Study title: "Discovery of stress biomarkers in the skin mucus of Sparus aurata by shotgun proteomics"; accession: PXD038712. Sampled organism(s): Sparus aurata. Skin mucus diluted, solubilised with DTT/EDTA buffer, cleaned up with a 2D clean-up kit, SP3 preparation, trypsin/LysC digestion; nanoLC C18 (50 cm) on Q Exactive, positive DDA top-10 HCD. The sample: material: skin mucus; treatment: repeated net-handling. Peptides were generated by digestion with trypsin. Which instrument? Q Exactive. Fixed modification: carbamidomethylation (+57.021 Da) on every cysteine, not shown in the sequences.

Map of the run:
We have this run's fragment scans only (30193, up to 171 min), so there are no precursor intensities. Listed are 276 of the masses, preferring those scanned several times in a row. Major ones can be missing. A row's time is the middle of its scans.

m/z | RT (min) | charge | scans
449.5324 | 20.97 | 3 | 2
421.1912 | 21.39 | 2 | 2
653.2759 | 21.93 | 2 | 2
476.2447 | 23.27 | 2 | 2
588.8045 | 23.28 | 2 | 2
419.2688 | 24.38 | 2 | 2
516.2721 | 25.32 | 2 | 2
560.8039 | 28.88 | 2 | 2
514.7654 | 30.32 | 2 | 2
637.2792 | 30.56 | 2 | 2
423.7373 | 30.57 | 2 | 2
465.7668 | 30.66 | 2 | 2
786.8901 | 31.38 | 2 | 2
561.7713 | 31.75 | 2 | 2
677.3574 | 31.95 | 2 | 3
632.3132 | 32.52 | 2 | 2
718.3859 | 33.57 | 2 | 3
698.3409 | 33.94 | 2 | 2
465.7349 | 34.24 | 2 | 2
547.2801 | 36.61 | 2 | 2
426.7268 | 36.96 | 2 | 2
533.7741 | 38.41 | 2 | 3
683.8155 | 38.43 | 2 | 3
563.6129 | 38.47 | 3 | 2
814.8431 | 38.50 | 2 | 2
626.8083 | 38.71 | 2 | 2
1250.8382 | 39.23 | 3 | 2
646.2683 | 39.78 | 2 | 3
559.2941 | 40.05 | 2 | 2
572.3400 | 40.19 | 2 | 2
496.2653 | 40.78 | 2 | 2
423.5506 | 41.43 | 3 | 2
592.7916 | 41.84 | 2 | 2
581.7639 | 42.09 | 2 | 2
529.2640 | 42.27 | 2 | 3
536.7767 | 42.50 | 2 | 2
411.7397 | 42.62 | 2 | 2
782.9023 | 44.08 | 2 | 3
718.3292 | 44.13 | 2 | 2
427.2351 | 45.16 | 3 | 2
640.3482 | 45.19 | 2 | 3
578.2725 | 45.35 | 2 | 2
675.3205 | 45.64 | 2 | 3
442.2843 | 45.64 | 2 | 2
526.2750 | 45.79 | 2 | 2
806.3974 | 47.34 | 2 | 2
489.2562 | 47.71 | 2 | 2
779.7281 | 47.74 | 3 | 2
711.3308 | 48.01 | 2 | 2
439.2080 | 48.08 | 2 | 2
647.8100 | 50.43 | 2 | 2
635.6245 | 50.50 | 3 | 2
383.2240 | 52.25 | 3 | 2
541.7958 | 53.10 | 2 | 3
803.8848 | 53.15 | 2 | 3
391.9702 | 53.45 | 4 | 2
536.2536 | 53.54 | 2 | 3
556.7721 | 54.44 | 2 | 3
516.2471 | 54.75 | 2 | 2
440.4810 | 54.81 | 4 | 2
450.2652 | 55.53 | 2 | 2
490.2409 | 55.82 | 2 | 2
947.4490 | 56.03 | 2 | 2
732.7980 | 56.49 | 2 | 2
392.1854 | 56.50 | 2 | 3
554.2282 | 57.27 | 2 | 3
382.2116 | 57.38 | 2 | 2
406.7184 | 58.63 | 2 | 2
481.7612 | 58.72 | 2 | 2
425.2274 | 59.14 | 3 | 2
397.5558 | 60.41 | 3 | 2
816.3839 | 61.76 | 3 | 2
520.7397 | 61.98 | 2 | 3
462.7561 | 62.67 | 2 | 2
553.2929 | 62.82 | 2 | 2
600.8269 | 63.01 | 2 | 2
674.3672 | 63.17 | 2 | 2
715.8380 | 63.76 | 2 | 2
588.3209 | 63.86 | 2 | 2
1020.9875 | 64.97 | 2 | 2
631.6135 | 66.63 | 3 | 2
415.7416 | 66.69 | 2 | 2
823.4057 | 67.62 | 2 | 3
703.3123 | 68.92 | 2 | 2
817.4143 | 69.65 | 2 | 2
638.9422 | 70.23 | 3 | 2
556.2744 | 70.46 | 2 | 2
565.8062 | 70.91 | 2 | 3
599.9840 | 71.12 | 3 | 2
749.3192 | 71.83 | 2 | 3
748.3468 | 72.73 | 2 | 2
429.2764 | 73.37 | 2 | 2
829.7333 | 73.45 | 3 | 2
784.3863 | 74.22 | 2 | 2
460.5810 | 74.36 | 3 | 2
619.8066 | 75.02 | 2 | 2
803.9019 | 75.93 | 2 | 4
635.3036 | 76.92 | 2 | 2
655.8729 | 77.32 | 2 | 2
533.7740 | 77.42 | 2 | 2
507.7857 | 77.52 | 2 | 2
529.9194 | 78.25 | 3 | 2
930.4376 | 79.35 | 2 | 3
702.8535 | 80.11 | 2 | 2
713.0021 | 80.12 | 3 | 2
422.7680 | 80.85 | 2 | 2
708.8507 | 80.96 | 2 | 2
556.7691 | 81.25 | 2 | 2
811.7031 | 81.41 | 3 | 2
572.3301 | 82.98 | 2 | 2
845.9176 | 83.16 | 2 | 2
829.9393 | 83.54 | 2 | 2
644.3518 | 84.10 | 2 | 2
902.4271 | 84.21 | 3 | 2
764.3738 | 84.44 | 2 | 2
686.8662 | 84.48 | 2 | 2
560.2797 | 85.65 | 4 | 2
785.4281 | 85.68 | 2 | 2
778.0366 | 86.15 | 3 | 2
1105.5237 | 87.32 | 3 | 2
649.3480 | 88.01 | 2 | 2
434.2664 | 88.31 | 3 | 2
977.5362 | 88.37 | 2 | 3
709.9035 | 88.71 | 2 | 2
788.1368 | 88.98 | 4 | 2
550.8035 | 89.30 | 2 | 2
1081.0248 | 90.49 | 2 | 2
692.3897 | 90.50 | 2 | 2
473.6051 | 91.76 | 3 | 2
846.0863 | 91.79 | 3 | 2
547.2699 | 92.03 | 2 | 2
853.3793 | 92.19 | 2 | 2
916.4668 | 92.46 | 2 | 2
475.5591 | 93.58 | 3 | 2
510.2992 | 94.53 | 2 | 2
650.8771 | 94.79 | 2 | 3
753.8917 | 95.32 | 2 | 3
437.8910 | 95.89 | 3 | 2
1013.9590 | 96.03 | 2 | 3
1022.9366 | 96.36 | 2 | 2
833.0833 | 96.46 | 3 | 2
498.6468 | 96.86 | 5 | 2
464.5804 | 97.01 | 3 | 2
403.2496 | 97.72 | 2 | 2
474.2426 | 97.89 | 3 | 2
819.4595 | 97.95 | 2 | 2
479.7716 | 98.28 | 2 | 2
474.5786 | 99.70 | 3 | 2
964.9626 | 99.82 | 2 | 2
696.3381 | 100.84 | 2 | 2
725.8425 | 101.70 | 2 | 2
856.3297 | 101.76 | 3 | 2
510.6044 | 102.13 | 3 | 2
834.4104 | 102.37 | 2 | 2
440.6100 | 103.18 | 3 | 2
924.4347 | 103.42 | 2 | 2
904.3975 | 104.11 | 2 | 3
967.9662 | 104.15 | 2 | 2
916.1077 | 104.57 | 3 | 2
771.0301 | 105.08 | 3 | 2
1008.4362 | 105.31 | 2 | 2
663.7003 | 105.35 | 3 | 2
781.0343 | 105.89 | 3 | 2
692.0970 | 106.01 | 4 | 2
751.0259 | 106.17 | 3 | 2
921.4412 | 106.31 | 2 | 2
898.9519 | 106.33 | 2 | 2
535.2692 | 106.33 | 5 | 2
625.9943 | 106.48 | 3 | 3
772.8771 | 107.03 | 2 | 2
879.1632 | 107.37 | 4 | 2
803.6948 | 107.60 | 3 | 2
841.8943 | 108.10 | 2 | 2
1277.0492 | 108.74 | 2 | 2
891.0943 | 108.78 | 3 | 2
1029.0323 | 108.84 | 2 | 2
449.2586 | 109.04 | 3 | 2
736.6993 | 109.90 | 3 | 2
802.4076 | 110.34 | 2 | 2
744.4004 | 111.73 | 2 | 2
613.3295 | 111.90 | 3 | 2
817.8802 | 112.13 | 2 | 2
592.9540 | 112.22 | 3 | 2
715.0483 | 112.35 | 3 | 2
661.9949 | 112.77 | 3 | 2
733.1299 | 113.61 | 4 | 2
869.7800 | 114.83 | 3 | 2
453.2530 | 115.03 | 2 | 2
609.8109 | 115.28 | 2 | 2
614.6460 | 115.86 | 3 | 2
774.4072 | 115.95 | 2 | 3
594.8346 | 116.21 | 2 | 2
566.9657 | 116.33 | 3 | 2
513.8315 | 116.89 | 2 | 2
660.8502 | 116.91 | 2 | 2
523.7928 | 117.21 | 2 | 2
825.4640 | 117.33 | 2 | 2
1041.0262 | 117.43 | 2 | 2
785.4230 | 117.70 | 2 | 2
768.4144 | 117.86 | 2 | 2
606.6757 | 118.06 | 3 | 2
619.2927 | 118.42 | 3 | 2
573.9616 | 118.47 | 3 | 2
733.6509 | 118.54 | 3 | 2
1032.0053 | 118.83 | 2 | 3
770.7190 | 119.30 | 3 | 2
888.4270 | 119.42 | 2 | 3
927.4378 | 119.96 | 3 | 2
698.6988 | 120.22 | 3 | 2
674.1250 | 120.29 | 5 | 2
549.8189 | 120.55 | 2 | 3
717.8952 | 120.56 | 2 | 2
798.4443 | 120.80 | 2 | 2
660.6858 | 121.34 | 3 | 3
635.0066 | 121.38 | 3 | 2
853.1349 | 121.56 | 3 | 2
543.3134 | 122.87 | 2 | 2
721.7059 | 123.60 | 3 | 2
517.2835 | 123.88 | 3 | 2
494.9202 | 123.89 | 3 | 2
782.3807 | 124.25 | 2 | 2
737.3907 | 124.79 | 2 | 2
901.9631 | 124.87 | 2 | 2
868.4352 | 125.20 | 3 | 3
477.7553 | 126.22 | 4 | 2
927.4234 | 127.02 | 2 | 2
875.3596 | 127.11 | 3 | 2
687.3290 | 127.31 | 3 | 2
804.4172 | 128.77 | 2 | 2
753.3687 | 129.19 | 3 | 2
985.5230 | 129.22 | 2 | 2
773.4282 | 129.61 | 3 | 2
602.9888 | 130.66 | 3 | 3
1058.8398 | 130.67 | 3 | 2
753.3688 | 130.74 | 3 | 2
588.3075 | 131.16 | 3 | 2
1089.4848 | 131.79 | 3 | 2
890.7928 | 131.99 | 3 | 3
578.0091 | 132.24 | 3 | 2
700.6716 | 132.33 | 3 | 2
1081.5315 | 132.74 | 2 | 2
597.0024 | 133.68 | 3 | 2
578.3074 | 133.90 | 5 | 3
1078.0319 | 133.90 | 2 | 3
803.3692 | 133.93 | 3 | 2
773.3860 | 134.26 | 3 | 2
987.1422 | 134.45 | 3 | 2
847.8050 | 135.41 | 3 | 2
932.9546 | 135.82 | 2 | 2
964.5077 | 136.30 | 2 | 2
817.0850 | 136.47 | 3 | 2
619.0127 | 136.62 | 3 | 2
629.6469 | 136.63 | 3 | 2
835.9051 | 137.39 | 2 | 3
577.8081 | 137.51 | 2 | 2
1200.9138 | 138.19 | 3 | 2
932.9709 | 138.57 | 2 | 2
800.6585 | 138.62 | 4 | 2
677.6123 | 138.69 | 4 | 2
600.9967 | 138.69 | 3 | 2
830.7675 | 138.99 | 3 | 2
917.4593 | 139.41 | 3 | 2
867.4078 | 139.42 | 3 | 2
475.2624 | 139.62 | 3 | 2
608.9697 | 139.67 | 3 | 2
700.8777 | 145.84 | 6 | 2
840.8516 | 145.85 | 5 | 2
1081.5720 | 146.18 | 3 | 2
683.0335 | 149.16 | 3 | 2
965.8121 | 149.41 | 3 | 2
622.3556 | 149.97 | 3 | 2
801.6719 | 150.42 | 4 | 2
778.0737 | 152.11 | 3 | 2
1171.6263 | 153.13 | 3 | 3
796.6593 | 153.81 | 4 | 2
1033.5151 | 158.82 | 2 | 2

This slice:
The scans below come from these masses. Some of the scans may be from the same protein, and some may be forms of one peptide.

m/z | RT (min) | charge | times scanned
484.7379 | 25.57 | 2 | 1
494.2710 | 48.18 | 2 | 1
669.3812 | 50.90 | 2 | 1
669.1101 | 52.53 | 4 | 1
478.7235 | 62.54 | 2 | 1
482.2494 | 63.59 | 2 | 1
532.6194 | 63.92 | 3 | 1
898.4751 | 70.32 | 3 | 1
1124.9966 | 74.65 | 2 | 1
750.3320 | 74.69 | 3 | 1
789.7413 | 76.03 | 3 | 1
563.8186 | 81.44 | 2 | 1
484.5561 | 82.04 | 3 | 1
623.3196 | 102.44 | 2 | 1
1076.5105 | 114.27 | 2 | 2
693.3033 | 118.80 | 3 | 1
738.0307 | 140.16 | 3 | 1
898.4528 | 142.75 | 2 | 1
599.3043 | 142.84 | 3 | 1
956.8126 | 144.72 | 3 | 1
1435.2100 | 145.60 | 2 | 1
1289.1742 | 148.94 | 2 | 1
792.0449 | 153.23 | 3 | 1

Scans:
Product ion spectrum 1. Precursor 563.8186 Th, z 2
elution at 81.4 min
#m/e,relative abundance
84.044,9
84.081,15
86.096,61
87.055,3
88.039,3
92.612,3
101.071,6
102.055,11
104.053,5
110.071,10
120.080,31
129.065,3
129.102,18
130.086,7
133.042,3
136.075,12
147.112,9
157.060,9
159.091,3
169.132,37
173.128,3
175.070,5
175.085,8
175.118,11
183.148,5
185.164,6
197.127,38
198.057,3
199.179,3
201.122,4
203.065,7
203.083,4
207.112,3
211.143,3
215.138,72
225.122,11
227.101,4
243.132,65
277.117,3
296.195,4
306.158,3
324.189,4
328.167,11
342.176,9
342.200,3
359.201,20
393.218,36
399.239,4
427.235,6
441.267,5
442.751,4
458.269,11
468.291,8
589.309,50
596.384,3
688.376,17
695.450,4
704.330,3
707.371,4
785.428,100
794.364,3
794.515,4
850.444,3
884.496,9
Call: EIVPVMVPSR - 0.99
Ions assigned: 84.04 = Imm-E-H2O | 86.10 = Imm-L/I | 102.06 = a1+ | 104.05 = Imm-M | 169.13 = int VP-CO | 175.12 = y1+ | 197.13 = int VP | 215.14 = a2+ | 225.12 = b2-H2O+ | 243.13 = b2+ | 296.20 = int VPV | 324.19 = b3-H2O+ | 328.17 = int PVM | 342.18 = y3-NH3+ | 342.20 = b3+ | 359.20 = y3+ | 393.22 = y7++ | 427.24 = int VPVM | 442.75 = y8++ | 458.27 = y4+ | 589.31 = y5+ | 688.38 = y6+ | 785.43 = y7+ | 884.50 = y8+

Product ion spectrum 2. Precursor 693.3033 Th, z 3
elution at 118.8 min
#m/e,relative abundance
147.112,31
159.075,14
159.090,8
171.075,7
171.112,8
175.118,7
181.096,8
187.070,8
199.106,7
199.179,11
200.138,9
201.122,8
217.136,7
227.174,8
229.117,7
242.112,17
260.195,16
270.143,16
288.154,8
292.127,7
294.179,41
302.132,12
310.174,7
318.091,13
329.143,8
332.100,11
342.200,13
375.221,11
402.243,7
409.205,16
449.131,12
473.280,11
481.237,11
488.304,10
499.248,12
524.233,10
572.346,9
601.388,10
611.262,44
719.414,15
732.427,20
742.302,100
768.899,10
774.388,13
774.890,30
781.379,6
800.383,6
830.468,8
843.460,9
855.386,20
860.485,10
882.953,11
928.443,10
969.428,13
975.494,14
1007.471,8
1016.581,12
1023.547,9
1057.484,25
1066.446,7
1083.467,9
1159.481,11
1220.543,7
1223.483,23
Call: GTTSGLCGNFNNIMSDDFK - 0.99
Ions assigned: 147.11 = y1+ | 159.08 = b2+ | 242.11 = b3-H2O+ | 294.18 = y2+ | 318.09 = int SDD | 329.14 = b4-H2O+ | 332.10 = int CGN | 409.21 = y3+ | 449.13 = int MSDD | 499.25 = b6-H2O+ | 524.23 = y4+ | 611.26 = y5+ | 742.30 = y6+ | 855.39 = y7+ | 969.43 = y8+ | 1066.45 = y9-NH3+ | 1083.47 = y9+

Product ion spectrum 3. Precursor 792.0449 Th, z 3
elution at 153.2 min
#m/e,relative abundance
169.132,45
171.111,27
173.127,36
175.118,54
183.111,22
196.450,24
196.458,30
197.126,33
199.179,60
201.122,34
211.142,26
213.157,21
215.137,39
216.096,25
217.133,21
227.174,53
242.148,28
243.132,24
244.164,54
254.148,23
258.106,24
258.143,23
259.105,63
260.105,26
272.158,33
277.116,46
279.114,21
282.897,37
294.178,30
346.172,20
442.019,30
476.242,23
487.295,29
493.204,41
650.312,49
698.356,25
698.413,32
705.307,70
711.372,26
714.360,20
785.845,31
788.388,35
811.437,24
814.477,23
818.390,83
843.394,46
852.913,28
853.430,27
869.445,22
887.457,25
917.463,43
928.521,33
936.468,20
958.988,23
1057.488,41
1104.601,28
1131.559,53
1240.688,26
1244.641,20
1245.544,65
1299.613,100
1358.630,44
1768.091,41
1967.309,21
Call: [+42.0106]-SFFSFGQSAEIDVVLNDAETR - 0.90
Ions assigned: 175.12 = y1+ | 259.11 = b2-H2O+ | 277.12 = b2+ | 476.24 = y4+ | 493.20 = b4-H2O+ | 705.31 = y6+ | 818.39 = y7+ | 917.46 = y8+ | 1131.56 = y10+ | 1244.64 = y11+

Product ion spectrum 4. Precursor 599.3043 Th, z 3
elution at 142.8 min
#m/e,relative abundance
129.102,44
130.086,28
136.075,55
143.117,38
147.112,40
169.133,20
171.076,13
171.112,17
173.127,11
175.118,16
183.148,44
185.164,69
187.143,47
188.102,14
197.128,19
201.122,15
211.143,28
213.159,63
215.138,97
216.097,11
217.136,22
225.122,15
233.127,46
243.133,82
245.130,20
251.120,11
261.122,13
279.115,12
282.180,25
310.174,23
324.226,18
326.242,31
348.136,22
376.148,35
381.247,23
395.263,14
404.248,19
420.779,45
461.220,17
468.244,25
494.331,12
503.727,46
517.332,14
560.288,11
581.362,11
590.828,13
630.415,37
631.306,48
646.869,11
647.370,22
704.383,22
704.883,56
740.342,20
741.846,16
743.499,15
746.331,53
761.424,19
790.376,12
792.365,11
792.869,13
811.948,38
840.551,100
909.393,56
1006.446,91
Call: LVIMFSVPYDYGTYK - 0.99
Ions assigned: 129.10 = y1-H2O+ | 130.09 = y1-NH3+ | 136.08 = Imm-Y | 147.11 = y1+ | 185.16 = a2+ | 213.16 = b2+ | 310.17 = y2+ | 326.24 = b3+ | 376.15 = int PYD | 468.24 = y4+ | 503.73 = y8++ | 631.31 = y5+ | 746.33 = y6+ | 792.37 = y13++ | 792.87 = y13++ M+1 | 909.39 = y7+ | 1006.45 = y8+
Apparently also in the isolation window: ELLPILISGIK, 2+, precursor 598.39. Ions: 243.13 = b2+ | 404.25 = y4+ | 517.33 = y5+ | 630.42 = y6+ | 743.50 = y7+ | 840.55 = y8+

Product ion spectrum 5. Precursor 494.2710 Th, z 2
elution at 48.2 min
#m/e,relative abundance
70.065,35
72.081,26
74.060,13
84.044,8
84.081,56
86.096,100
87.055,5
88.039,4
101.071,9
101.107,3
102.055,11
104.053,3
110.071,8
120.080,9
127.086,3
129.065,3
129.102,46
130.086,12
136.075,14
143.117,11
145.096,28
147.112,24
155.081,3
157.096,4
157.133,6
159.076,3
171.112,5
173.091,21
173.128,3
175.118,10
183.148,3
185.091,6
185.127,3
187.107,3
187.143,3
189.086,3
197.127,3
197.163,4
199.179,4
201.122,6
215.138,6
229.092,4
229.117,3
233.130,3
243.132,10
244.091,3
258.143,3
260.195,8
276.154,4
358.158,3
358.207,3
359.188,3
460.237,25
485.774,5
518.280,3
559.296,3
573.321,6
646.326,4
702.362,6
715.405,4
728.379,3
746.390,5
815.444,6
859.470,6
Call: TALEIPSEK - 0.99
Ions assigned: 70.07 = Imm-P | 74.06 = a1+ | 84.04 = Imm-E-H2O | 84.08 = Imm-K-NH3 | 86.10 = Imm-L/I | 101.11 = Imm-K | 102.06 = Imm-E | 129.10 = y1-H2O+ | 130.09 = y1-NH3+ | 145.10 = a2+ | 147.11 = y1+ | 155.08 = b2-H2O+ | 157.10 = int PS-CO | 157.13 = int AL-CO | 173.09 = b2+ | 185.09 = int PS | 185.13 = int AL | 215.14 = int LE-CO | 243.13 = int LE | 258.14 = y2-H2O+ | 276.15 = y2+ | 460.24 = y4+ | 573.32 = y5+ | 702.36 = y6+ | 815.44 = y7+

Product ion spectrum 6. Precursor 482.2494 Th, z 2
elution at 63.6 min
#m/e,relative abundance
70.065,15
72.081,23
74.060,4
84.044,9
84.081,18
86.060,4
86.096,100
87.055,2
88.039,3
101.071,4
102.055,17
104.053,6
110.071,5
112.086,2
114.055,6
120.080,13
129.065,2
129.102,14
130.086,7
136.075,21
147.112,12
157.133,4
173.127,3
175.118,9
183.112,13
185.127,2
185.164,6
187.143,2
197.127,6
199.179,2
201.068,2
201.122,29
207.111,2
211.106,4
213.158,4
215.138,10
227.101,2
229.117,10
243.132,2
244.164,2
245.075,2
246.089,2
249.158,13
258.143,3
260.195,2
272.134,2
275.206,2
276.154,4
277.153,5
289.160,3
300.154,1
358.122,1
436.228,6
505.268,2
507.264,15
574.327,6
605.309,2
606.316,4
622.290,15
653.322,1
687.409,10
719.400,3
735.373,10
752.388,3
Call: EVLDAFNR - 0.99
Ions assigned: 72.08 = Imm-V | 84.04 = Imm-E-H2O | 86.10 = Imm-L/I | 87.06 = Imm-N | 88.04 = Imm-D | 102.06 = a1+ | 112.09 = Imm-R-NH3 | 120.08 = Imm-F | 175.12 = y1+ | 185.16 = int VL-CO | 201.12 = a2+ | 211.11 = b2-H2O+ | 213.16 = int VL | 229.12 = b2+ | 272.13 = y2-NH3+ | 289.16 = y2+ | 300.15 = int LDA | 436.23 = y3+ | 507.26 = y4+ | 622.29 = y5+ | 735.37 = y6+

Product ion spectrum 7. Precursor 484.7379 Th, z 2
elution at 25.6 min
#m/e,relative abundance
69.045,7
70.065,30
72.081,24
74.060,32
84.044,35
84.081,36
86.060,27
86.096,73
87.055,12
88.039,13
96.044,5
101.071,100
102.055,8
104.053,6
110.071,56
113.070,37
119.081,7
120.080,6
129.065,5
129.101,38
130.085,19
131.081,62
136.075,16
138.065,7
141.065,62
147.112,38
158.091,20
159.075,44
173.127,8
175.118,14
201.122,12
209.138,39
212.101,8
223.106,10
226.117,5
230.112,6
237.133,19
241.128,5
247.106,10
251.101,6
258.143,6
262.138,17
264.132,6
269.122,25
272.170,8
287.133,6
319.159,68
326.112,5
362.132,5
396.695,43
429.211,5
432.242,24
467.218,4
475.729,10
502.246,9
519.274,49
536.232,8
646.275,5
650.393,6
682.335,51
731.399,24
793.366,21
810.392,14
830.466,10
Call: GTQYSIGDK - 0.99
Ions assigned: 74.06 = Imm-T | 84.04 = Imm-Q-NH3 | 84.08 = Imm-K-NH3 | 86.10 = Imm-L/I | 88.04 = Imm-D | 101.07 = Imm-Q | 129.10 = y1-H2O+ | 130.09 = y1-NH3+ | 131.08 = a2+ | 136.08 = Imm-Y | 141.07 = b2-H2O+ | 147.11 = y1+ | 159.08 = b2+ | 173.13 = int SI-CO | 201.12 = int SI | 212.10 = int TQ-H2O | 223.11 = int YS-CO | 230.11 = int TQ | 251.10 = int YS | 258.14 = int SIG | 262.14 = y2+ | 269.12 = b3-H2O+ | 287.13 = b3+ | 319.16 = y3+ | 396.70 = y7-H2O++ | 432.24 = y4+ | 475.73 = precursor-H2O++ | 502.25 = y5-NH3+ | 519.27 = y5+ | 682.34 = y6+ | 793.37 = y7-NH3+ | 810.39 = y7+

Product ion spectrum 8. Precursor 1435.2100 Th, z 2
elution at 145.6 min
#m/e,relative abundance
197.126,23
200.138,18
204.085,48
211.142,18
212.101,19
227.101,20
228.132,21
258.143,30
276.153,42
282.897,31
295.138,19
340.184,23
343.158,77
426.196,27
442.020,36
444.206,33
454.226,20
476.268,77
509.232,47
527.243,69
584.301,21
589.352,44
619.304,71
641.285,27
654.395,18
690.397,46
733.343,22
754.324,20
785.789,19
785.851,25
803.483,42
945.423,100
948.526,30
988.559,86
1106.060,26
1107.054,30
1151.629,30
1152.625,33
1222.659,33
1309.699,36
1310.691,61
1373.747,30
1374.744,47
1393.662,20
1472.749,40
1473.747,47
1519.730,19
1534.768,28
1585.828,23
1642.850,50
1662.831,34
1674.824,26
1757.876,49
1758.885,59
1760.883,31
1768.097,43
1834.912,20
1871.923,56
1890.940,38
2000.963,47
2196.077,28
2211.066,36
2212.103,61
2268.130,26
Call: DVQTTNPIENN[+0.9840]GLYSAYGQLTLSLEK - 0.95
Ions assigned: 200.14 = int VQ-CO | 211.14 = int PI | 212.10 = int NP | 228.13 = int VQ | 258.14 = y2-H2O+ | 276.15 = y2+ | 340.18 = int PIE | 343.16 = b3+ | 426.20 = b4-H2O+ | 444.21 = b4+ | 454.23 = int NPIE | 476.27 = y4+ | 527.24 = b5-H2O+ | 589.35 = y5+ | 641.29 = b6-H2O+ | 690.40 = y6+ | 803.48 = y7+ | 988.56 = y9+ | 1106.06 = y20++ | 1151.63 = y10+ | 1152.63 = y10+ M+1 | 1222.66 = y11+ | 1309.70 = y12+ | 1472.75 = y13+ | 1473.75 = y13+ M+1 | 1585.83 = y14+ | 1642.85 = y15+ | 1757.88 = y16+ | 1758.89 = y16+ M+1 | 1871.92 = y17+ | 2000.96 = y18+

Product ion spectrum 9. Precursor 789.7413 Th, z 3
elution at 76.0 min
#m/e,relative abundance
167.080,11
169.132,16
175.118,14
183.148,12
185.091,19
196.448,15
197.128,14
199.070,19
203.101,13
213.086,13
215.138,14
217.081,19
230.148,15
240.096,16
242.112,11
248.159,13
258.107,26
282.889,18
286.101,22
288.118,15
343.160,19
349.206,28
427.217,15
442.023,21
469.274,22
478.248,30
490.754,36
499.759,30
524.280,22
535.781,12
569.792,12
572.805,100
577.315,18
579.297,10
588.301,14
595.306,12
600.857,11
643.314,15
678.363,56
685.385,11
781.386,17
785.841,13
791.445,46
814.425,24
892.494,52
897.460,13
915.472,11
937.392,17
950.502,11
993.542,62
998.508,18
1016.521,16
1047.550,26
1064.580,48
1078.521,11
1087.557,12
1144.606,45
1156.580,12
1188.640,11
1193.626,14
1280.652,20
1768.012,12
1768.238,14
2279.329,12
Call: GTTTKPVETTASEATTLTVETTK - 0.99
Ions assigned: 169.13 = int PV-CO | 185.09 = int TT-H2O | 197.13 = int PV | 199.07 = int SE-H2O | 203.10 = int TT | 215.14 = int TL | 217.08 = int SE | 230.15 = y2-H2O+ | 242.11 = b3-H2O+ | 248.16 = y2+ | 288.12 = int ASE | 343.16 = b4-H2O+ | 349.21 = y3+ | 427.22 = int PVET | 478.25 = y4+ | 499.76 = b10-H2O++ | 524.28 = y10-NH3++ | 577.32 = y5+ | 643.31 = b13-H2O++ | 678.36 = y6+ | 685.39 = b7+ | 791.45 = y7+ | 814.43 = b8+ | 892.49 = y8+ | 897.46 = b9-H2O+ | 915.47 = b9+ | 993.54 = y9+ | 998.51 = b10-H2O+ | 1016.52 = b10+ | 1047.55 = y10-NH3+ | 1064.58 = y10+ | 1087.56 = b11+ | 1156.58 = b12-H2O+ | 1193.63 = y11+ | 1280.65 = y12+

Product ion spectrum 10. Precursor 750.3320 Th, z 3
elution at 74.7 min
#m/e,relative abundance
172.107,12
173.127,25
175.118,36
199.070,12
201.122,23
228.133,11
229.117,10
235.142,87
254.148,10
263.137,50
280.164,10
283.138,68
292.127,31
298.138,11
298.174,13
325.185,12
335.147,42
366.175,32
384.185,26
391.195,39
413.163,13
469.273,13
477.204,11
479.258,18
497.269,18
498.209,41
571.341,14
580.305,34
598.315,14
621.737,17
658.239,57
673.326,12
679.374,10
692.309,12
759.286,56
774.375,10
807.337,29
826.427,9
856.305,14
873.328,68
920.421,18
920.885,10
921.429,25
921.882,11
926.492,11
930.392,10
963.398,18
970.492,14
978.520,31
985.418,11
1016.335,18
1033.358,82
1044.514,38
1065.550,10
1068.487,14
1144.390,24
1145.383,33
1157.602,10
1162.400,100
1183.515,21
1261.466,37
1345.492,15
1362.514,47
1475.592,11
Call: VYQPGQTLTVECNTCYCR - 0.99
Ions assigned: 173.13 = int TV-CO | 175.12 = y1+ | 201.12 = int TV | 229.12 = int VE | 235.14 = a2+ | 263.14 = b2+ | 283.14 = int QPG | 292.13 = int YQ | 335.15 = y2+ | 384.19 = int PGQT | 391.20 = b3+ | 497.27 = int PGQTL | 498.21 = y3+ | 598.32 = int PGQTLT | 658.24 = y4+ | 673.33 = b6+ | 759.29 = y5+ | 774.38 = b7+ | 856.31 = y6-NH3+ | 873.33 = y6+ | 920.89 = y15-H2O++ | 970.49 = b9-H2O+ | 1016.34 = y7-NH3+ | 1033.36 = y7+ | 1144.39 = y8-H2O+ | 1145.38 = y8-NH3+ | 1162.40 = y8+ | 1261.47 = y9+ | 1345.49 = y10-NH3+ | 1362.51 = y10+ | 1475.59 = y11+

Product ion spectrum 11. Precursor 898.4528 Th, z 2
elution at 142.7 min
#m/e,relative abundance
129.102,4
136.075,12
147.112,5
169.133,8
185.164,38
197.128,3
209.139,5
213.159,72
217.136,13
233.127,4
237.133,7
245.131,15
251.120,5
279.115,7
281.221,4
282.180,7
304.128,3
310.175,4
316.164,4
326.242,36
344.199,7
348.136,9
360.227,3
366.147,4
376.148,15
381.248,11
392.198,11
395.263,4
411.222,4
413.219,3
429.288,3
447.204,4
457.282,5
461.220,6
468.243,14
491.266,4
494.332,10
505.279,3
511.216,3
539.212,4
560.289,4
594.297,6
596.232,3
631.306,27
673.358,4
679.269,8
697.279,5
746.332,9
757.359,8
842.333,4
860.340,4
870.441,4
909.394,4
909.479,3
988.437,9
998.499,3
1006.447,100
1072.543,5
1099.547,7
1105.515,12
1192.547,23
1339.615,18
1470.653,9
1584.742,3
The same neutral mass as scan 4, at another charge and at about the same time. Recurring here: scan 4's b3+, y1+, y2+, y4+, y5+, y6+, y7+ and y8+.
Call: LVIMFSVPYDYGTYK - 0.99
Ions assigned: 129.10 = y1-H2O+ | 136.08 = Imm-Y | 147.11 = y1+ | 169.13 = int VP-CO | 185.16 = a2+ | 197.13 = int VP | 213.16 = b2+ | 217.14 = int IM-CO | 245.13 = int IM | 251.12 = int MF-CO | 279.12 = int MF | 310.18 = y2+ | 326.24 = b3+ | 344.20 = int VIM | 348.14 = int MFS-H2O | 366.15 = int MFS | 376.15 = int PYD | 392.20 = int IMF | 411.22 = y3+ | 429.29 = a4+ | 457.28 = b4+ | 468.24 = y4+ | 491.27 = int VIMF | 539.21 = int PYDY | 596.23 = int PYDYG | 631.31 = y5+ | 697.28 = int PYDYGT | 746.33 = y6+ | 909.39 = y7+ | 988.44 = y8-H2O+ | 1006.45 = y8+ | 1105.52 = y9+ | 1192.55 = y10+ | 1339.62 = y11+ | 1470.65 = y12+

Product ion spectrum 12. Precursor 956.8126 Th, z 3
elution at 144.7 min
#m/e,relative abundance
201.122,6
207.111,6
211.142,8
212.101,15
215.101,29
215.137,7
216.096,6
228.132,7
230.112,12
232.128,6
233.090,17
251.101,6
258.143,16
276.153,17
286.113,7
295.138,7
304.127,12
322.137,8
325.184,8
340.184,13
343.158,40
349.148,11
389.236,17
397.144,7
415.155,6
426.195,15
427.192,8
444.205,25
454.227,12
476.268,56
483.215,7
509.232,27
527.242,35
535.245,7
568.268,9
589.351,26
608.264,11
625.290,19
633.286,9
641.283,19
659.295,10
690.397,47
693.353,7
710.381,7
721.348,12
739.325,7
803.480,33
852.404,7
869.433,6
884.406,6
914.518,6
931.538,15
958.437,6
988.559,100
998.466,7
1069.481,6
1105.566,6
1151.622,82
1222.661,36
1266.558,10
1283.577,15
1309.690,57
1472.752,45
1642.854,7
Compared with scan 8, the neutral mass is about 0.99 Da lighter. Shared peaks include scan 8's y6+, y7+, y9+, y10+, y11+, y12+, y13+ and y15+. Moved by the same mass, divided by the ion's charge: that scan's y20++ to 1105.57.
Call: DVQTTNPIENNGLYSAYGQLTLSLEK - 0.99
Ions assigned: 201.12 = int LS | 211.14 = int PI | 212.10 = int NP | 215.10 = b2+ | 215.14 = int LT | 216.10 = int TN | 228.13 = int VQ | 230.11 = int QT | 233.09 = int YS-H2O | 251.10 = int YS | 258.14 = y2-H2O+ | 276.15 = y2+ | 286.11 = int NNG | 304.13 = int YSA-H2O | 322.14 = int YSA | 325.18 = int NPI | 340.18 = int PIE | 343.16 = b3+ | 349.15 = int YGQ | 389.24 = y3+ | 415.16 = int ENNG | 426.20 = b4-H2O+ | 444.21 = b4+ | 454.23 = int NPIE | 476.27 = y4+ | 527.24 = b5-H2O+ | 568.27 = int PIENN | 589.35 = y5+ | 625.29 = int PIENNG | 641.28 = b6-H2O+ | 659.30 = b6+ | 690.40 = y6+ | 739.33 = b7-NH3+ | 803.48 = y7+ | 852.40 = b8-NH3+ | 869.43 = b8+ | 914.52 = y8-NH3+ | 931.54 = y8+ | 988.56 = y9+ | 998.47 = b9+ | 1105.57 = y20++ | 1151.62 = y10+ | 1222.66 = y11+ | 1266.56 = b12-NH3+ | 1283.58 = b12+ | 1309.69 = y12+ | 1472.75 = y13+ | 1642.85 = y15+

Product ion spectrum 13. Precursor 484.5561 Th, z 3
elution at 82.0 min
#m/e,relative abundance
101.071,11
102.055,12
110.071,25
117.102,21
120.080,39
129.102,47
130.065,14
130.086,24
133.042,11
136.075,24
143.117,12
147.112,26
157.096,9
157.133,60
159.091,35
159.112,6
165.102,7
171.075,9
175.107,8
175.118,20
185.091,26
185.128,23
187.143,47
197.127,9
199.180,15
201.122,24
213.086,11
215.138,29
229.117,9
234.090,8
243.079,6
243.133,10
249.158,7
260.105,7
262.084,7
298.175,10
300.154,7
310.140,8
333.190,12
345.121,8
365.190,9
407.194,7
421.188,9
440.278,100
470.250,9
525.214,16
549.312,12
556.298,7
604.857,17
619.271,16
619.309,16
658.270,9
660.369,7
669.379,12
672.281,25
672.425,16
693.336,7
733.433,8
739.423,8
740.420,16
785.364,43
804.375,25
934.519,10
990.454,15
Call: VCTTWGNYHWK - 0.99
Ions assigned: 110.07 = Imm-H | 129.10 = y1-H2O+ | 130.09 = y1-NH3+ | 133.04 = Imm-C(cam) | 136.08 = Imm-Y | 147.11 = y1+ | 159.09 = Imm-W | 260.11 = b2+ | 333.19 = y2+ | 470.25 = y3+ | 804.38 = y6+ | 990.45 = y7+

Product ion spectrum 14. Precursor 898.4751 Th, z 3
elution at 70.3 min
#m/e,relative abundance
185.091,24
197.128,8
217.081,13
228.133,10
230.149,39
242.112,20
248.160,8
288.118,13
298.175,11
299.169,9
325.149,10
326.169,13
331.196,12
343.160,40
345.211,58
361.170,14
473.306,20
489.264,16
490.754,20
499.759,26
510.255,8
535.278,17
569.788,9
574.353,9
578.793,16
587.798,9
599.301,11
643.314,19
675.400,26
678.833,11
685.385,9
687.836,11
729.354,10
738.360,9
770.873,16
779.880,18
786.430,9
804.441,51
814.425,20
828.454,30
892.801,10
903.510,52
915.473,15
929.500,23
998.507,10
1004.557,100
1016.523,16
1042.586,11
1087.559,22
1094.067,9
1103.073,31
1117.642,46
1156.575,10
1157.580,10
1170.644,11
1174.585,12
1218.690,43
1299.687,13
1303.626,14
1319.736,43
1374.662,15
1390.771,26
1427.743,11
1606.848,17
Relative to scan 9, the neutral mass is about 326.20 Da heavier. The peaks in common include that scan's b7+, b8+, b9+, b10+, b11+ and y2+. Moved by the same mass: scan 9's y3+ to 675.40 (y6+ here), y4+ to 804.44 (y7+ here), y5+ to 903.51 (y8+ here), y6+ to 1004.56 (y9+ here), y7+ to 1117.64 (y10+ here).
Call: GTTTKPVETTASEATTLTVETTKPTK - 0.99
Ions assigned: 197.13 = int PV | 217.08 = int SE | 230.15 = y2-H2O+ | 242.11 = b3-H2O+ | 248.16 = y2+ | 288.12 = int ASE | 326.17 = int PVE | 331.20 = int TTK | 343.16 = b4-H2O+ | 345.21 = y3+ | 361.17 = b4+ | 473.31 = y4+ | 489.26 = b5+ | 499.76 = b10-H2O++ | 535.28 = b11-H2O++ | 574.35 = y5+ | 578.79 = b12-H2O++ | 587.80 = b12++ | 599.30 = int PVETTA | 643.31 = b13-H2O++ | 675.40 = y6+ | 678.83 = b14-H2O++ | 685.39 = b7+ | 687.84 = b14++ | 729.35 = b15-H2O++ | 738.36 = b15++ | 779.88 = b16-H2O++ | 786.43 = y7-H2O+ | 804.44 = y7+ | 814.43 = b8+ | 892.80 = precursor-NH3+++ | 903.51 = y8+ | 915.47 = b9+ | 998.51 = b10-H2O+ | 1004.56 = y9+ | 1016.52 = b10+ | 1087.56 = b11+ | 1094.07 = y21-H2O++ | 1103.07 = y21++ | 1117.64 = y10+ | 1156.58 = b12-H2O+ | 1157.58 = b12-H2O+ M+1 | 1174.59 = b12+ | 1218.69 = y11+ | 1303.63 = b13+ | 1319.74 = y12+ | 1374.66 = b14+ | 1390.77 = y13+ | 1606.85 = y15+

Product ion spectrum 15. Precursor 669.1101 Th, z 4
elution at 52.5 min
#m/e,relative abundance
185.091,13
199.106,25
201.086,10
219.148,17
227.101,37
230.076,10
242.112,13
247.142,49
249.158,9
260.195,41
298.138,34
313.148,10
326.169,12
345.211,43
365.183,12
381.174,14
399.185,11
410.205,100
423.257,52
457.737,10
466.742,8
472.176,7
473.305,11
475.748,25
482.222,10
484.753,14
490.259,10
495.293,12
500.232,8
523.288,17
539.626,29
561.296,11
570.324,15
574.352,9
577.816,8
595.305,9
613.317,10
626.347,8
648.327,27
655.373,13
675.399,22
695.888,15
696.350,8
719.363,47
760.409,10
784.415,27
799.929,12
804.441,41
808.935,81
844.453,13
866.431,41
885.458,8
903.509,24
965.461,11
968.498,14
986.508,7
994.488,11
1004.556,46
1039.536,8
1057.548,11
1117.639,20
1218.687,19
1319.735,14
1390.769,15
Call: GTTAKPVETTAPEATTLTVETTKPTK - 0.99
Ions assigned: 199.11 = int PT | 201.09 = int EA | 227.10 = int PE | 242.11 = b3-H2O+ | 298.14 = int APE | 313.15 = b4-H2O+ | 326.17 = int PVE | 345.21 = y3+ | 399.19 = int TAPE | 473.31 = y4+ | 484.75 = b10-H2O++ | 500.23 = int PEATT | 539.63 = y15+++ | 574.35 = y5+ | 613.32 = int PEATTL | 655.37 = b7+ | 675.40 = y6+ | 695.89 = y13++ | 719.36 = b15-H2O++ | 760.41 = y14++ | 784.42 = b8+ | 799.93 = y15-H2O++ | 804.44 = y7+ | 808.94 = y15++ | 844.45 = y16++ | 885.46 = b9+ | 903.51 = y8+ | 968.50 = b10-H2O+ | 986.51 = b10+ | 1004.56 = y9+ | 1039.54 = b11-H2O+ | 1057.55 = b11+ | 1117.64 = y10+ | 1218.69 = y11+ | 1319.74 = y12+ | 1390.77 = y13+

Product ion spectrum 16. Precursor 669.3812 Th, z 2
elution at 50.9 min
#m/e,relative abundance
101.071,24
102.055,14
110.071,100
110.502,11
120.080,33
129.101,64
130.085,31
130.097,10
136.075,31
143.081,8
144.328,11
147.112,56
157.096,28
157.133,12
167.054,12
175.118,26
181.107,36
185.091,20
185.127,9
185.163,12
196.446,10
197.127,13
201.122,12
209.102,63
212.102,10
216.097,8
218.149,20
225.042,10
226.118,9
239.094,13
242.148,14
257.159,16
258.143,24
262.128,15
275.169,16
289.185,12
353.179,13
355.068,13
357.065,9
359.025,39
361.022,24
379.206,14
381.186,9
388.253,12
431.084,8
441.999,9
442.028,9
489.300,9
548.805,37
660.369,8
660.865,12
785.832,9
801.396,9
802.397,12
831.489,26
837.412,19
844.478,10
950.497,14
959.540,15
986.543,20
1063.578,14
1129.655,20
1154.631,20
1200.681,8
Call: HAATLSQQLLQK - 0.99
Ions assigned: 101.07 = Imm-Q | 110.07 = Imm-H | 129.10 = y1-H2O+ | 130.09 = y1-NH3+ | 147.11 = y1+ | 181.11 = a2+ | 209.10 = b2+ | 257.16 = y2-H2O+ | 258.14 = y2-NH3+ | 262.13 = b3-H2O+ | 275.17 = y2+ | 381.19 = b4+ | 388.25 = y3+ | 660.37 = precursor-H2O++ | 660.87 = precursor-NH3++ | 837.41 = b8+ | 844.48 = y7+ | 950.50 = b9+ | 1063.58 = b10+ | 1129.66 = y10+ | 1200.68 = y11+

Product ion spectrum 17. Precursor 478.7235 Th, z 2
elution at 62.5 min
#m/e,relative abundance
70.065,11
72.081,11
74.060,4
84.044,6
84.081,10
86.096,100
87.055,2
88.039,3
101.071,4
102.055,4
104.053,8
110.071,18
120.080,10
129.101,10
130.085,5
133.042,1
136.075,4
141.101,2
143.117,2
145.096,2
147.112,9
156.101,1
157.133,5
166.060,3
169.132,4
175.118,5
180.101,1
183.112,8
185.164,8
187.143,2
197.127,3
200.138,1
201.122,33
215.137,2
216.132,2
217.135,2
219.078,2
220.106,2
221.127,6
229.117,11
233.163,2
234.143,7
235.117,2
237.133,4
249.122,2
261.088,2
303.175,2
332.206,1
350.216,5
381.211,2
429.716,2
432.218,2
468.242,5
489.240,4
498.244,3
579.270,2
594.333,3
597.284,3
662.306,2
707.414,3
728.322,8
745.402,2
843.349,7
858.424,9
Call: LDMESFSK - 0.99
Ions assigned: 84.04 = Imm-E-H2O | 84.08 = Imm-K-NH3 | 86.10 = Imm-L/I | 88.04 = Imm-D | 102.06 = Imm-E | 104.05 = Imm-M | 120.08 = Imm-F | 129.10 = y1-H2O+ | 130.09 = y1-NH3+ | 147.11 = y1+ | 201.12 = a2+ | 216.13 = y2-H2O+ | 229.12 = b2+ | 234.14 = y2+ | 261.09 = int ME | 381.21 = y3+ | 468.24 = y4+ | 579.27 = y5-H2O+ | 597.28 = y5+ | 728.32 = y6+ | 843.35 = y7+
Apparently also in the isolation window: DLLVHPVTEEGAR, 3+, precursor 479.26. Ions: 175.12 = y1+ | 303.18 = y3+ | 432.22 = y4+ | 662.31 = y6+ | 858.42 = y8+

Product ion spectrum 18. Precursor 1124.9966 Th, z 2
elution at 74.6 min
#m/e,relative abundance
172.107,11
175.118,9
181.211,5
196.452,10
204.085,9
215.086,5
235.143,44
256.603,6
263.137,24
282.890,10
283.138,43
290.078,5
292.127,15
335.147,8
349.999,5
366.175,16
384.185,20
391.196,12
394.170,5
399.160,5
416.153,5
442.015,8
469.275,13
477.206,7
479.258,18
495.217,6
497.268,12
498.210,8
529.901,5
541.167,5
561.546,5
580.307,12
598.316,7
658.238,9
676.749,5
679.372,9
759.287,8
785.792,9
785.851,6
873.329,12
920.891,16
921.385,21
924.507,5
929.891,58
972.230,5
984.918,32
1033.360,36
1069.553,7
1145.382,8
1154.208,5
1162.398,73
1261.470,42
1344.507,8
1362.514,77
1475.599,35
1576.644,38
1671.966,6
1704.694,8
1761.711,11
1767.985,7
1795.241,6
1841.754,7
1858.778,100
The same neutral mass as scan 10, at another charge and at about the same time. Recurring here: scan 10's y4+, y5+, y6+, y7+, y8+, y9+, y10+ and y11+.
Call: VYQPGQTLTVECNTCYCR - 0.99
Ions assigned: 175.12 = y1+ | 235.14 = a2+ | 263.14 = b2+ | 283.14 = int QPG | 290.08 = int EC | 292.13 = int YQ | 335.15 = y2+ | 384.19 = int PGQT | 391.20 = b3+ | 497.27 = int PGQTL | 498.21 = y3+ | 598.32 = int PGQTLT | 658.24 = y4+ | 759.29 = y5+ | 873.33 = y6+ | 920.89 = y15-H2O++ | 921.39 = y15-NH3++ | 929.89 = y15++ | 984.92 = y16-H2O++ | 1033.36 = y7+ | 1069.55 = b10-H2O+ | 1145.38 = y8-NH3+ | 1162.40 = y8+ | 1261.47 = y9+ | 1344.51 = y10-H2O+ | 1362.51 = y10+ | 1475.60 = y11+ | 1576.64 = y12+ | 1704.69 = y13+ | 1761.71 = y14+ | 1841.75 = y15-NH3+ | 1858.78 = y15+

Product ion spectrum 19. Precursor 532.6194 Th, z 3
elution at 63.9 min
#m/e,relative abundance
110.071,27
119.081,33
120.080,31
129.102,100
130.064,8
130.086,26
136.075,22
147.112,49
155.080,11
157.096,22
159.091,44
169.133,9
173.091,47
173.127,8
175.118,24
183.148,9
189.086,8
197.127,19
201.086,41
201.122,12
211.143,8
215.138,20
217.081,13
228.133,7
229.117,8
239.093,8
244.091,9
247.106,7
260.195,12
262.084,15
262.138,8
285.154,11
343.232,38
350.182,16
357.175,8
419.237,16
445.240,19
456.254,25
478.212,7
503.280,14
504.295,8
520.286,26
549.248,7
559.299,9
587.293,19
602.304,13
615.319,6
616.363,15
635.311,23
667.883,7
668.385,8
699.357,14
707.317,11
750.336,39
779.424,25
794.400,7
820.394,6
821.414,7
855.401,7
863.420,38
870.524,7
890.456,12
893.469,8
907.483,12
Call: TCVVEHSEVLVPVK - 0.90
Ions assigned: 110.07 = Imm-H | 129.10 = y1-H2O+ | 130.09 = y1-NH3+ | 147.11 = y1+ | 262.08 = b2+ | 343.23 = y3+ | 504.30 = y9++ | 667.88 = y12++ | 668.39 = y12++ M+1 | 870.52 = y8+

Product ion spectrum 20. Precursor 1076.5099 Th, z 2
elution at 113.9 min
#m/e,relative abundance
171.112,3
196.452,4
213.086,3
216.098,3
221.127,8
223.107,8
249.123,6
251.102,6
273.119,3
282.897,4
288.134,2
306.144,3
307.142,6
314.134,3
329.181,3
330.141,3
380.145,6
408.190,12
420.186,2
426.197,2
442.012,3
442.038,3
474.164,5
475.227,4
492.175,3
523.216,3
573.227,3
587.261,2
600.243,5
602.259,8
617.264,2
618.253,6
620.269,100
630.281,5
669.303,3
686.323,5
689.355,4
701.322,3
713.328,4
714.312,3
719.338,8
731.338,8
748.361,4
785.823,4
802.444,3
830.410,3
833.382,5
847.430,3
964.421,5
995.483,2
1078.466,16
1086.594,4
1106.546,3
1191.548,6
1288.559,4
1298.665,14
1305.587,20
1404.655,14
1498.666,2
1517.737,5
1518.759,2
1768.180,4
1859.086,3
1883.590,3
Call: TFGNTNLVNLNMNVPDTCK - 0.99
Ions assigned: 213.09 = int PD | 216.10 = int NT | 221.13 = a2+ | 249.12 = b2+ | 273.12 = int GNT | 288.13 = b3-H2O+ | 306.14 = b3+ | 307.14 = y2+ | 314.13 = int PDT | 329.18 = int TNL | 330.14 = int NTN | 408.19 = y3+ | 420.19 = b4+ | 426.20 = int NVPD | 474.16 = int PDTC | 523.22 = y4+ | 602.26 = y5-H2O+ | 617.26 = b6-H2O+ | 618.25 = b6-NH3+ | 620.27 = y5+ | 701.32 = y6-H2O+ | 719.34 = y6+ | 731.34 = b7-NH3+ | 748.36 = b7+ | 833.38 = y7+ | 847.43 = b8+ | 964.42 = y8+ | 1078.47 = y9+ | 1191.55 = y10+ | 1288.56 = y11-NH3+ | 1305.59 = y11+ | 1404.66 = y12+ | 1517.74 = y13+

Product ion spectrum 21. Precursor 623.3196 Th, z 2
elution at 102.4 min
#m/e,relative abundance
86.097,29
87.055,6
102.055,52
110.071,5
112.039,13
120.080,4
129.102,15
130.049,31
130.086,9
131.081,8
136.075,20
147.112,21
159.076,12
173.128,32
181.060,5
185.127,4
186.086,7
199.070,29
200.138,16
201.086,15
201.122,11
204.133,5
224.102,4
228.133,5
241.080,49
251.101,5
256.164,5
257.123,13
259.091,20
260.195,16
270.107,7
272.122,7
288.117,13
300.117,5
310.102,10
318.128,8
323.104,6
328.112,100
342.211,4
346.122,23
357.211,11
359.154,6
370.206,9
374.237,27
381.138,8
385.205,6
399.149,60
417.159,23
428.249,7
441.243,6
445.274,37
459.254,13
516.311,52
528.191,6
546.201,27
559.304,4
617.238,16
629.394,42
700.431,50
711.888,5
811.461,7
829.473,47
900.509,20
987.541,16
Call: [+42.0106]-SESAEALAANLK - 0.99
Ions assigned: 86.10 = Imm-L/I | 87.06 = Imm-N | 102.06 = a1+ | 129.10 = y1-H2O+ | 130.05 = b1+ | 130.09 = y1-NH3+ | 131.08 = int SA-CO | 147.11 = y1+ | 159.08 = int SA | 185.13 = int AL | 186.09 = int AN | 200.14 = int NL-CO | 201.09 = int AE | 228.13 = int NL | 241.08 = b2-H2O+ | 256.16 = int ALA | 257.12 = int AAN | 259.09 = b2+ | 260.20 = y2+ | 270.11 = int ESA-H2O | 272.12 = int AEA | 288.12 = int ESA | 318.13 = a3+ | 328.11 = b3-H2O+ | 346.12 = b3+ | 357.21 = y3-NH3+ | 359.15 = int SAEA | 370.21 = int LAAN | 374.24 = y3+ | 385.21 = int AEAL | 399.15 = b4-H2O+ | 417.16 = b4+ | 428.25 = y4-NH3+ | 445.27 = y4+ | 516.31 = y5+ | 528.19 = b5-H2O+ | 546.20 = b5+ | 617.24 = b6+ | 629.39 = y6+ | 700.43 = y7+ | 811.46 = y8-H2O+ | 829.47 = y8+ | 900.51 = y9+ | 987.54 = y10+

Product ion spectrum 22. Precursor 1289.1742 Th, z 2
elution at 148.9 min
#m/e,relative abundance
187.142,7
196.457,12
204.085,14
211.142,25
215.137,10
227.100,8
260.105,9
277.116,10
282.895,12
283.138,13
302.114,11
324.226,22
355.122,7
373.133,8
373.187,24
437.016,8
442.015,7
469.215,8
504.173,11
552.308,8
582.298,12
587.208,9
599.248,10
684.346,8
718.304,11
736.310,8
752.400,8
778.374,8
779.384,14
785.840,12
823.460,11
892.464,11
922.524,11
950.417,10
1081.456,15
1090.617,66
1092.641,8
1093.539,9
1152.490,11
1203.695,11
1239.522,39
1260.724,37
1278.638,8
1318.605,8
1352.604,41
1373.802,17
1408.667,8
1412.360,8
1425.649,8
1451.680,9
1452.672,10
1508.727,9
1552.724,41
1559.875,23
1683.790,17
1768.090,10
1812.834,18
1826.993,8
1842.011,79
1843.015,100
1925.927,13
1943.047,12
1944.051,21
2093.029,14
Call: SDSMTLTPGQWLGLPAVTAVTLYR - 0.90
Ions assigned: 283.14 = int PGQ | 469.22 = int PGQW | 504.17 = b5-H2O+ | 552.31 = y4+ | 582.30 = int PGQWL | 718.30 = b7-H2O+ | 736.31 = b7+ | 823.46 = y7+ | 922.52 = y8+ | 1090.62 = y10+ | 1203.70 = y11+ | 1260.72 = y12+ | 1373.80 = y13+ | 1559.88 = y14+ | 1842.01 = y17+ | 1843.02 = y17+ M+1 | 1943.05 = y18+ | 1944.05 = y18+ M+1

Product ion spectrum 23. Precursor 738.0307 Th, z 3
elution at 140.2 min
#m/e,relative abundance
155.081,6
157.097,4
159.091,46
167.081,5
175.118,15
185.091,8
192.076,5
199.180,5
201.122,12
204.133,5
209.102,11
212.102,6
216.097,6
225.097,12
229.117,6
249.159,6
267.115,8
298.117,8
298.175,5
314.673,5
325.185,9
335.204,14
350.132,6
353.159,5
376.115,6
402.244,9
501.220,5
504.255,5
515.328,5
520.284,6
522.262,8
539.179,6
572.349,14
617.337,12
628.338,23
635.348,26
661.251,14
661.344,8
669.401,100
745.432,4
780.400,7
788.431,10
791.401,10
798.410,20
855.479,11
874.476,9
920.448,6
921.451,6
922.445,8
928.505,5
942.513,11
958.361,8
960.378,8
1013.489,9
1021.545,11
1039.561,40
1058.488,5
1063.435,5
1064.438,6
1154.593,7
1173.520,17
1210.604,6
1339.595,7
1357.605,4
Call: HSPSLIYMEDPSWPGLGAVR - 0.99
Ions assigned: 155.08 = int PG | 157.10 = int SP-CO | 159.09 = Imm-W | 167.08 = int SP-H2O | 175.12 = y1+ | 185.09 = int SP | 201.12 = int SL | 225.10 = b2+ | 298.18 = int PSL | 325.19 = int PGLG | 335.20 = y7++ | 376.12 = int MED | 402.24 = y4+ | 504.26 = b5-H2O+ | 515.33 = y5+ | 520.28 = y10++ | 522.26 = b5+ | 539.18 = int YMED | 572.35 = y6+ | 617.34 = b6-H2O+ | 635.35 = b6+ | 669.40 = y7+ | 780.40 = b7-H2O+ | 798.41 = b7+ | 855.48 = y8+ | 942.51 = y9+ | 1021.55 = y10-H2O+ | 1039.56 = y10+ | 1058.49 = b9+ | 1154.59 = y11+ | 1173.52 = b10+ | 1339.60 = b12-H2O+ | 1357.61 = b12+

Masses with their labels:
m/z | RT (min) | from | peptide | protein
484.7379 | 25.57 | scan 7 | GTQYSIGDK | VWFD domain-containing protein (A0A671UB16)
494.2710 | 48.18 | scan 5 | TALEIPSEK | FDXR
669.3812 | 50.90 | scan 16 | HAATLSQQLLQK | PDXDC1
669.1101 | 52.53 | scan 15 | GTTAKPVETTAPEATTLTVETTKPTK | VWFD domain-containing protein (A0A671UB16)
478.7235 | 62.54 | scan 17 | LDMESFSK | VWFD domain-containing protein (A0A671UB16)
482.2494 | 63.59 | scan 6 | EVLDAFNR | PDXDC1
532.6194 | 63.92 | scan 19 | TCVVEHSEVLVPVK | Ig-like domain-containing protein (A0A671USN8)
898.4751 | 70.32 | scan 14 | GTTTKPVETTASEATTLTVETTKPTK | VWFD domain-containing protein (A0A671UB16)
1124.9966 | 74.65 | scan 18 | VYQPGQTLTVECNTCYCR | VWFD domain-containing protein (A0A671UB16)
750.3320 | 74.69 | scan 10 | VYQPGQTLTVECNTCYCR | VWFD domain-containing protein (A0A671UB16)
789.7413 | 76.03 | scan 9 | GTTTKPVETTASEATTLTVETTK | VWFD domain-containing protein (A0A671UB16)
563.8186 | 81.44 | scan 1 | EIVPVMVPSR | ACAT2
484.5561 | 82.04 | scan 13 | VCTTWGNYHWK | VWFD domain-containing protein (A0A671UB16)
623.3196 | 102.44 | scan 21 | [+42.0106]-SESAEALAANLK | Echotoxin-2-like (A0A671XIL3)
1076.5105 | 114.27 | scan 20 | TFGNTNLVNLNMNVPDTCK | Ig-like domain-containing protein (A0A671USN8)
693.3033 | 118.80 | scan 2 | GTTSGLCGNFNNIMSDDFK | VWFD domain-containing protein (A0A671UB16)
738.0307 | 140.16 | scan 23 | HSPSLIYMEDPSWPGLGAVR | PDXDC1
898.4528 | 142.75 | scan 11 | LVIMFSVPYDYGTYK | Echotoxin-2-like (A0A671XIL3)
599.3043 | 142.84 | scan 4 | LVIMFSVPYDYGTYK | Echotoxin-2-like (A0A671XIL3)
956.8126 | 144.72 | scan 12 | DVQTTNPIENNGLYSAYGQLTLSLEK | Ig-like domain-containing protein (A0A671USN8)
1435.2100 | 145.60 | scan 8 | DVQTTNPIENN[+0.9840]GLYSAYGQLTLSLEK | Ig-like domain-containing protein (A0A671USN8)
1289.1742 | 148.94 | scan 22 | SDSMTLTPGQWLGLPAVTAVTLYR | PDXDC1
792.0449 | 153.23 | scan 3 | [+42.0106]-SFFSFGQSAEIDVVLNDAETR | VPS26B

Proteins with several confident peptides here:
- Scans 2, 7, 9, 10, 13, 14, 15, 17 and 18: 8 peptides of VWFD domain-containing protein (A0A671UB16). These scans cover residues 34-44, 182-189, 447-465, 753-770, 1112-1120, 1255-1280 and 1334-1359 of its 1468 residues.
- Scans 4, 11 and 21: 2 peptides of Echotoxin-2-like (LOC115571285, A0A671XIL3). These scans cover residues 2-13 and 90-104 of its 184 residues.
- Scans 6, 16, 22 and 23: 4 peptides of Pyridoxal-dependent decarboxylase domain-containing protein 1 (PDXDC1, A0A671V460). These scans cover residues 288-311, 355-366, 412-419 and 495-514 of its 785 residues.
- Scans 8, 12, 19 and 20: 3 peptides of Ig-like domain-containing protein (A0A671USN8). These scans cover residues 433-446, 505-530 and 562-580 of its 582 residues.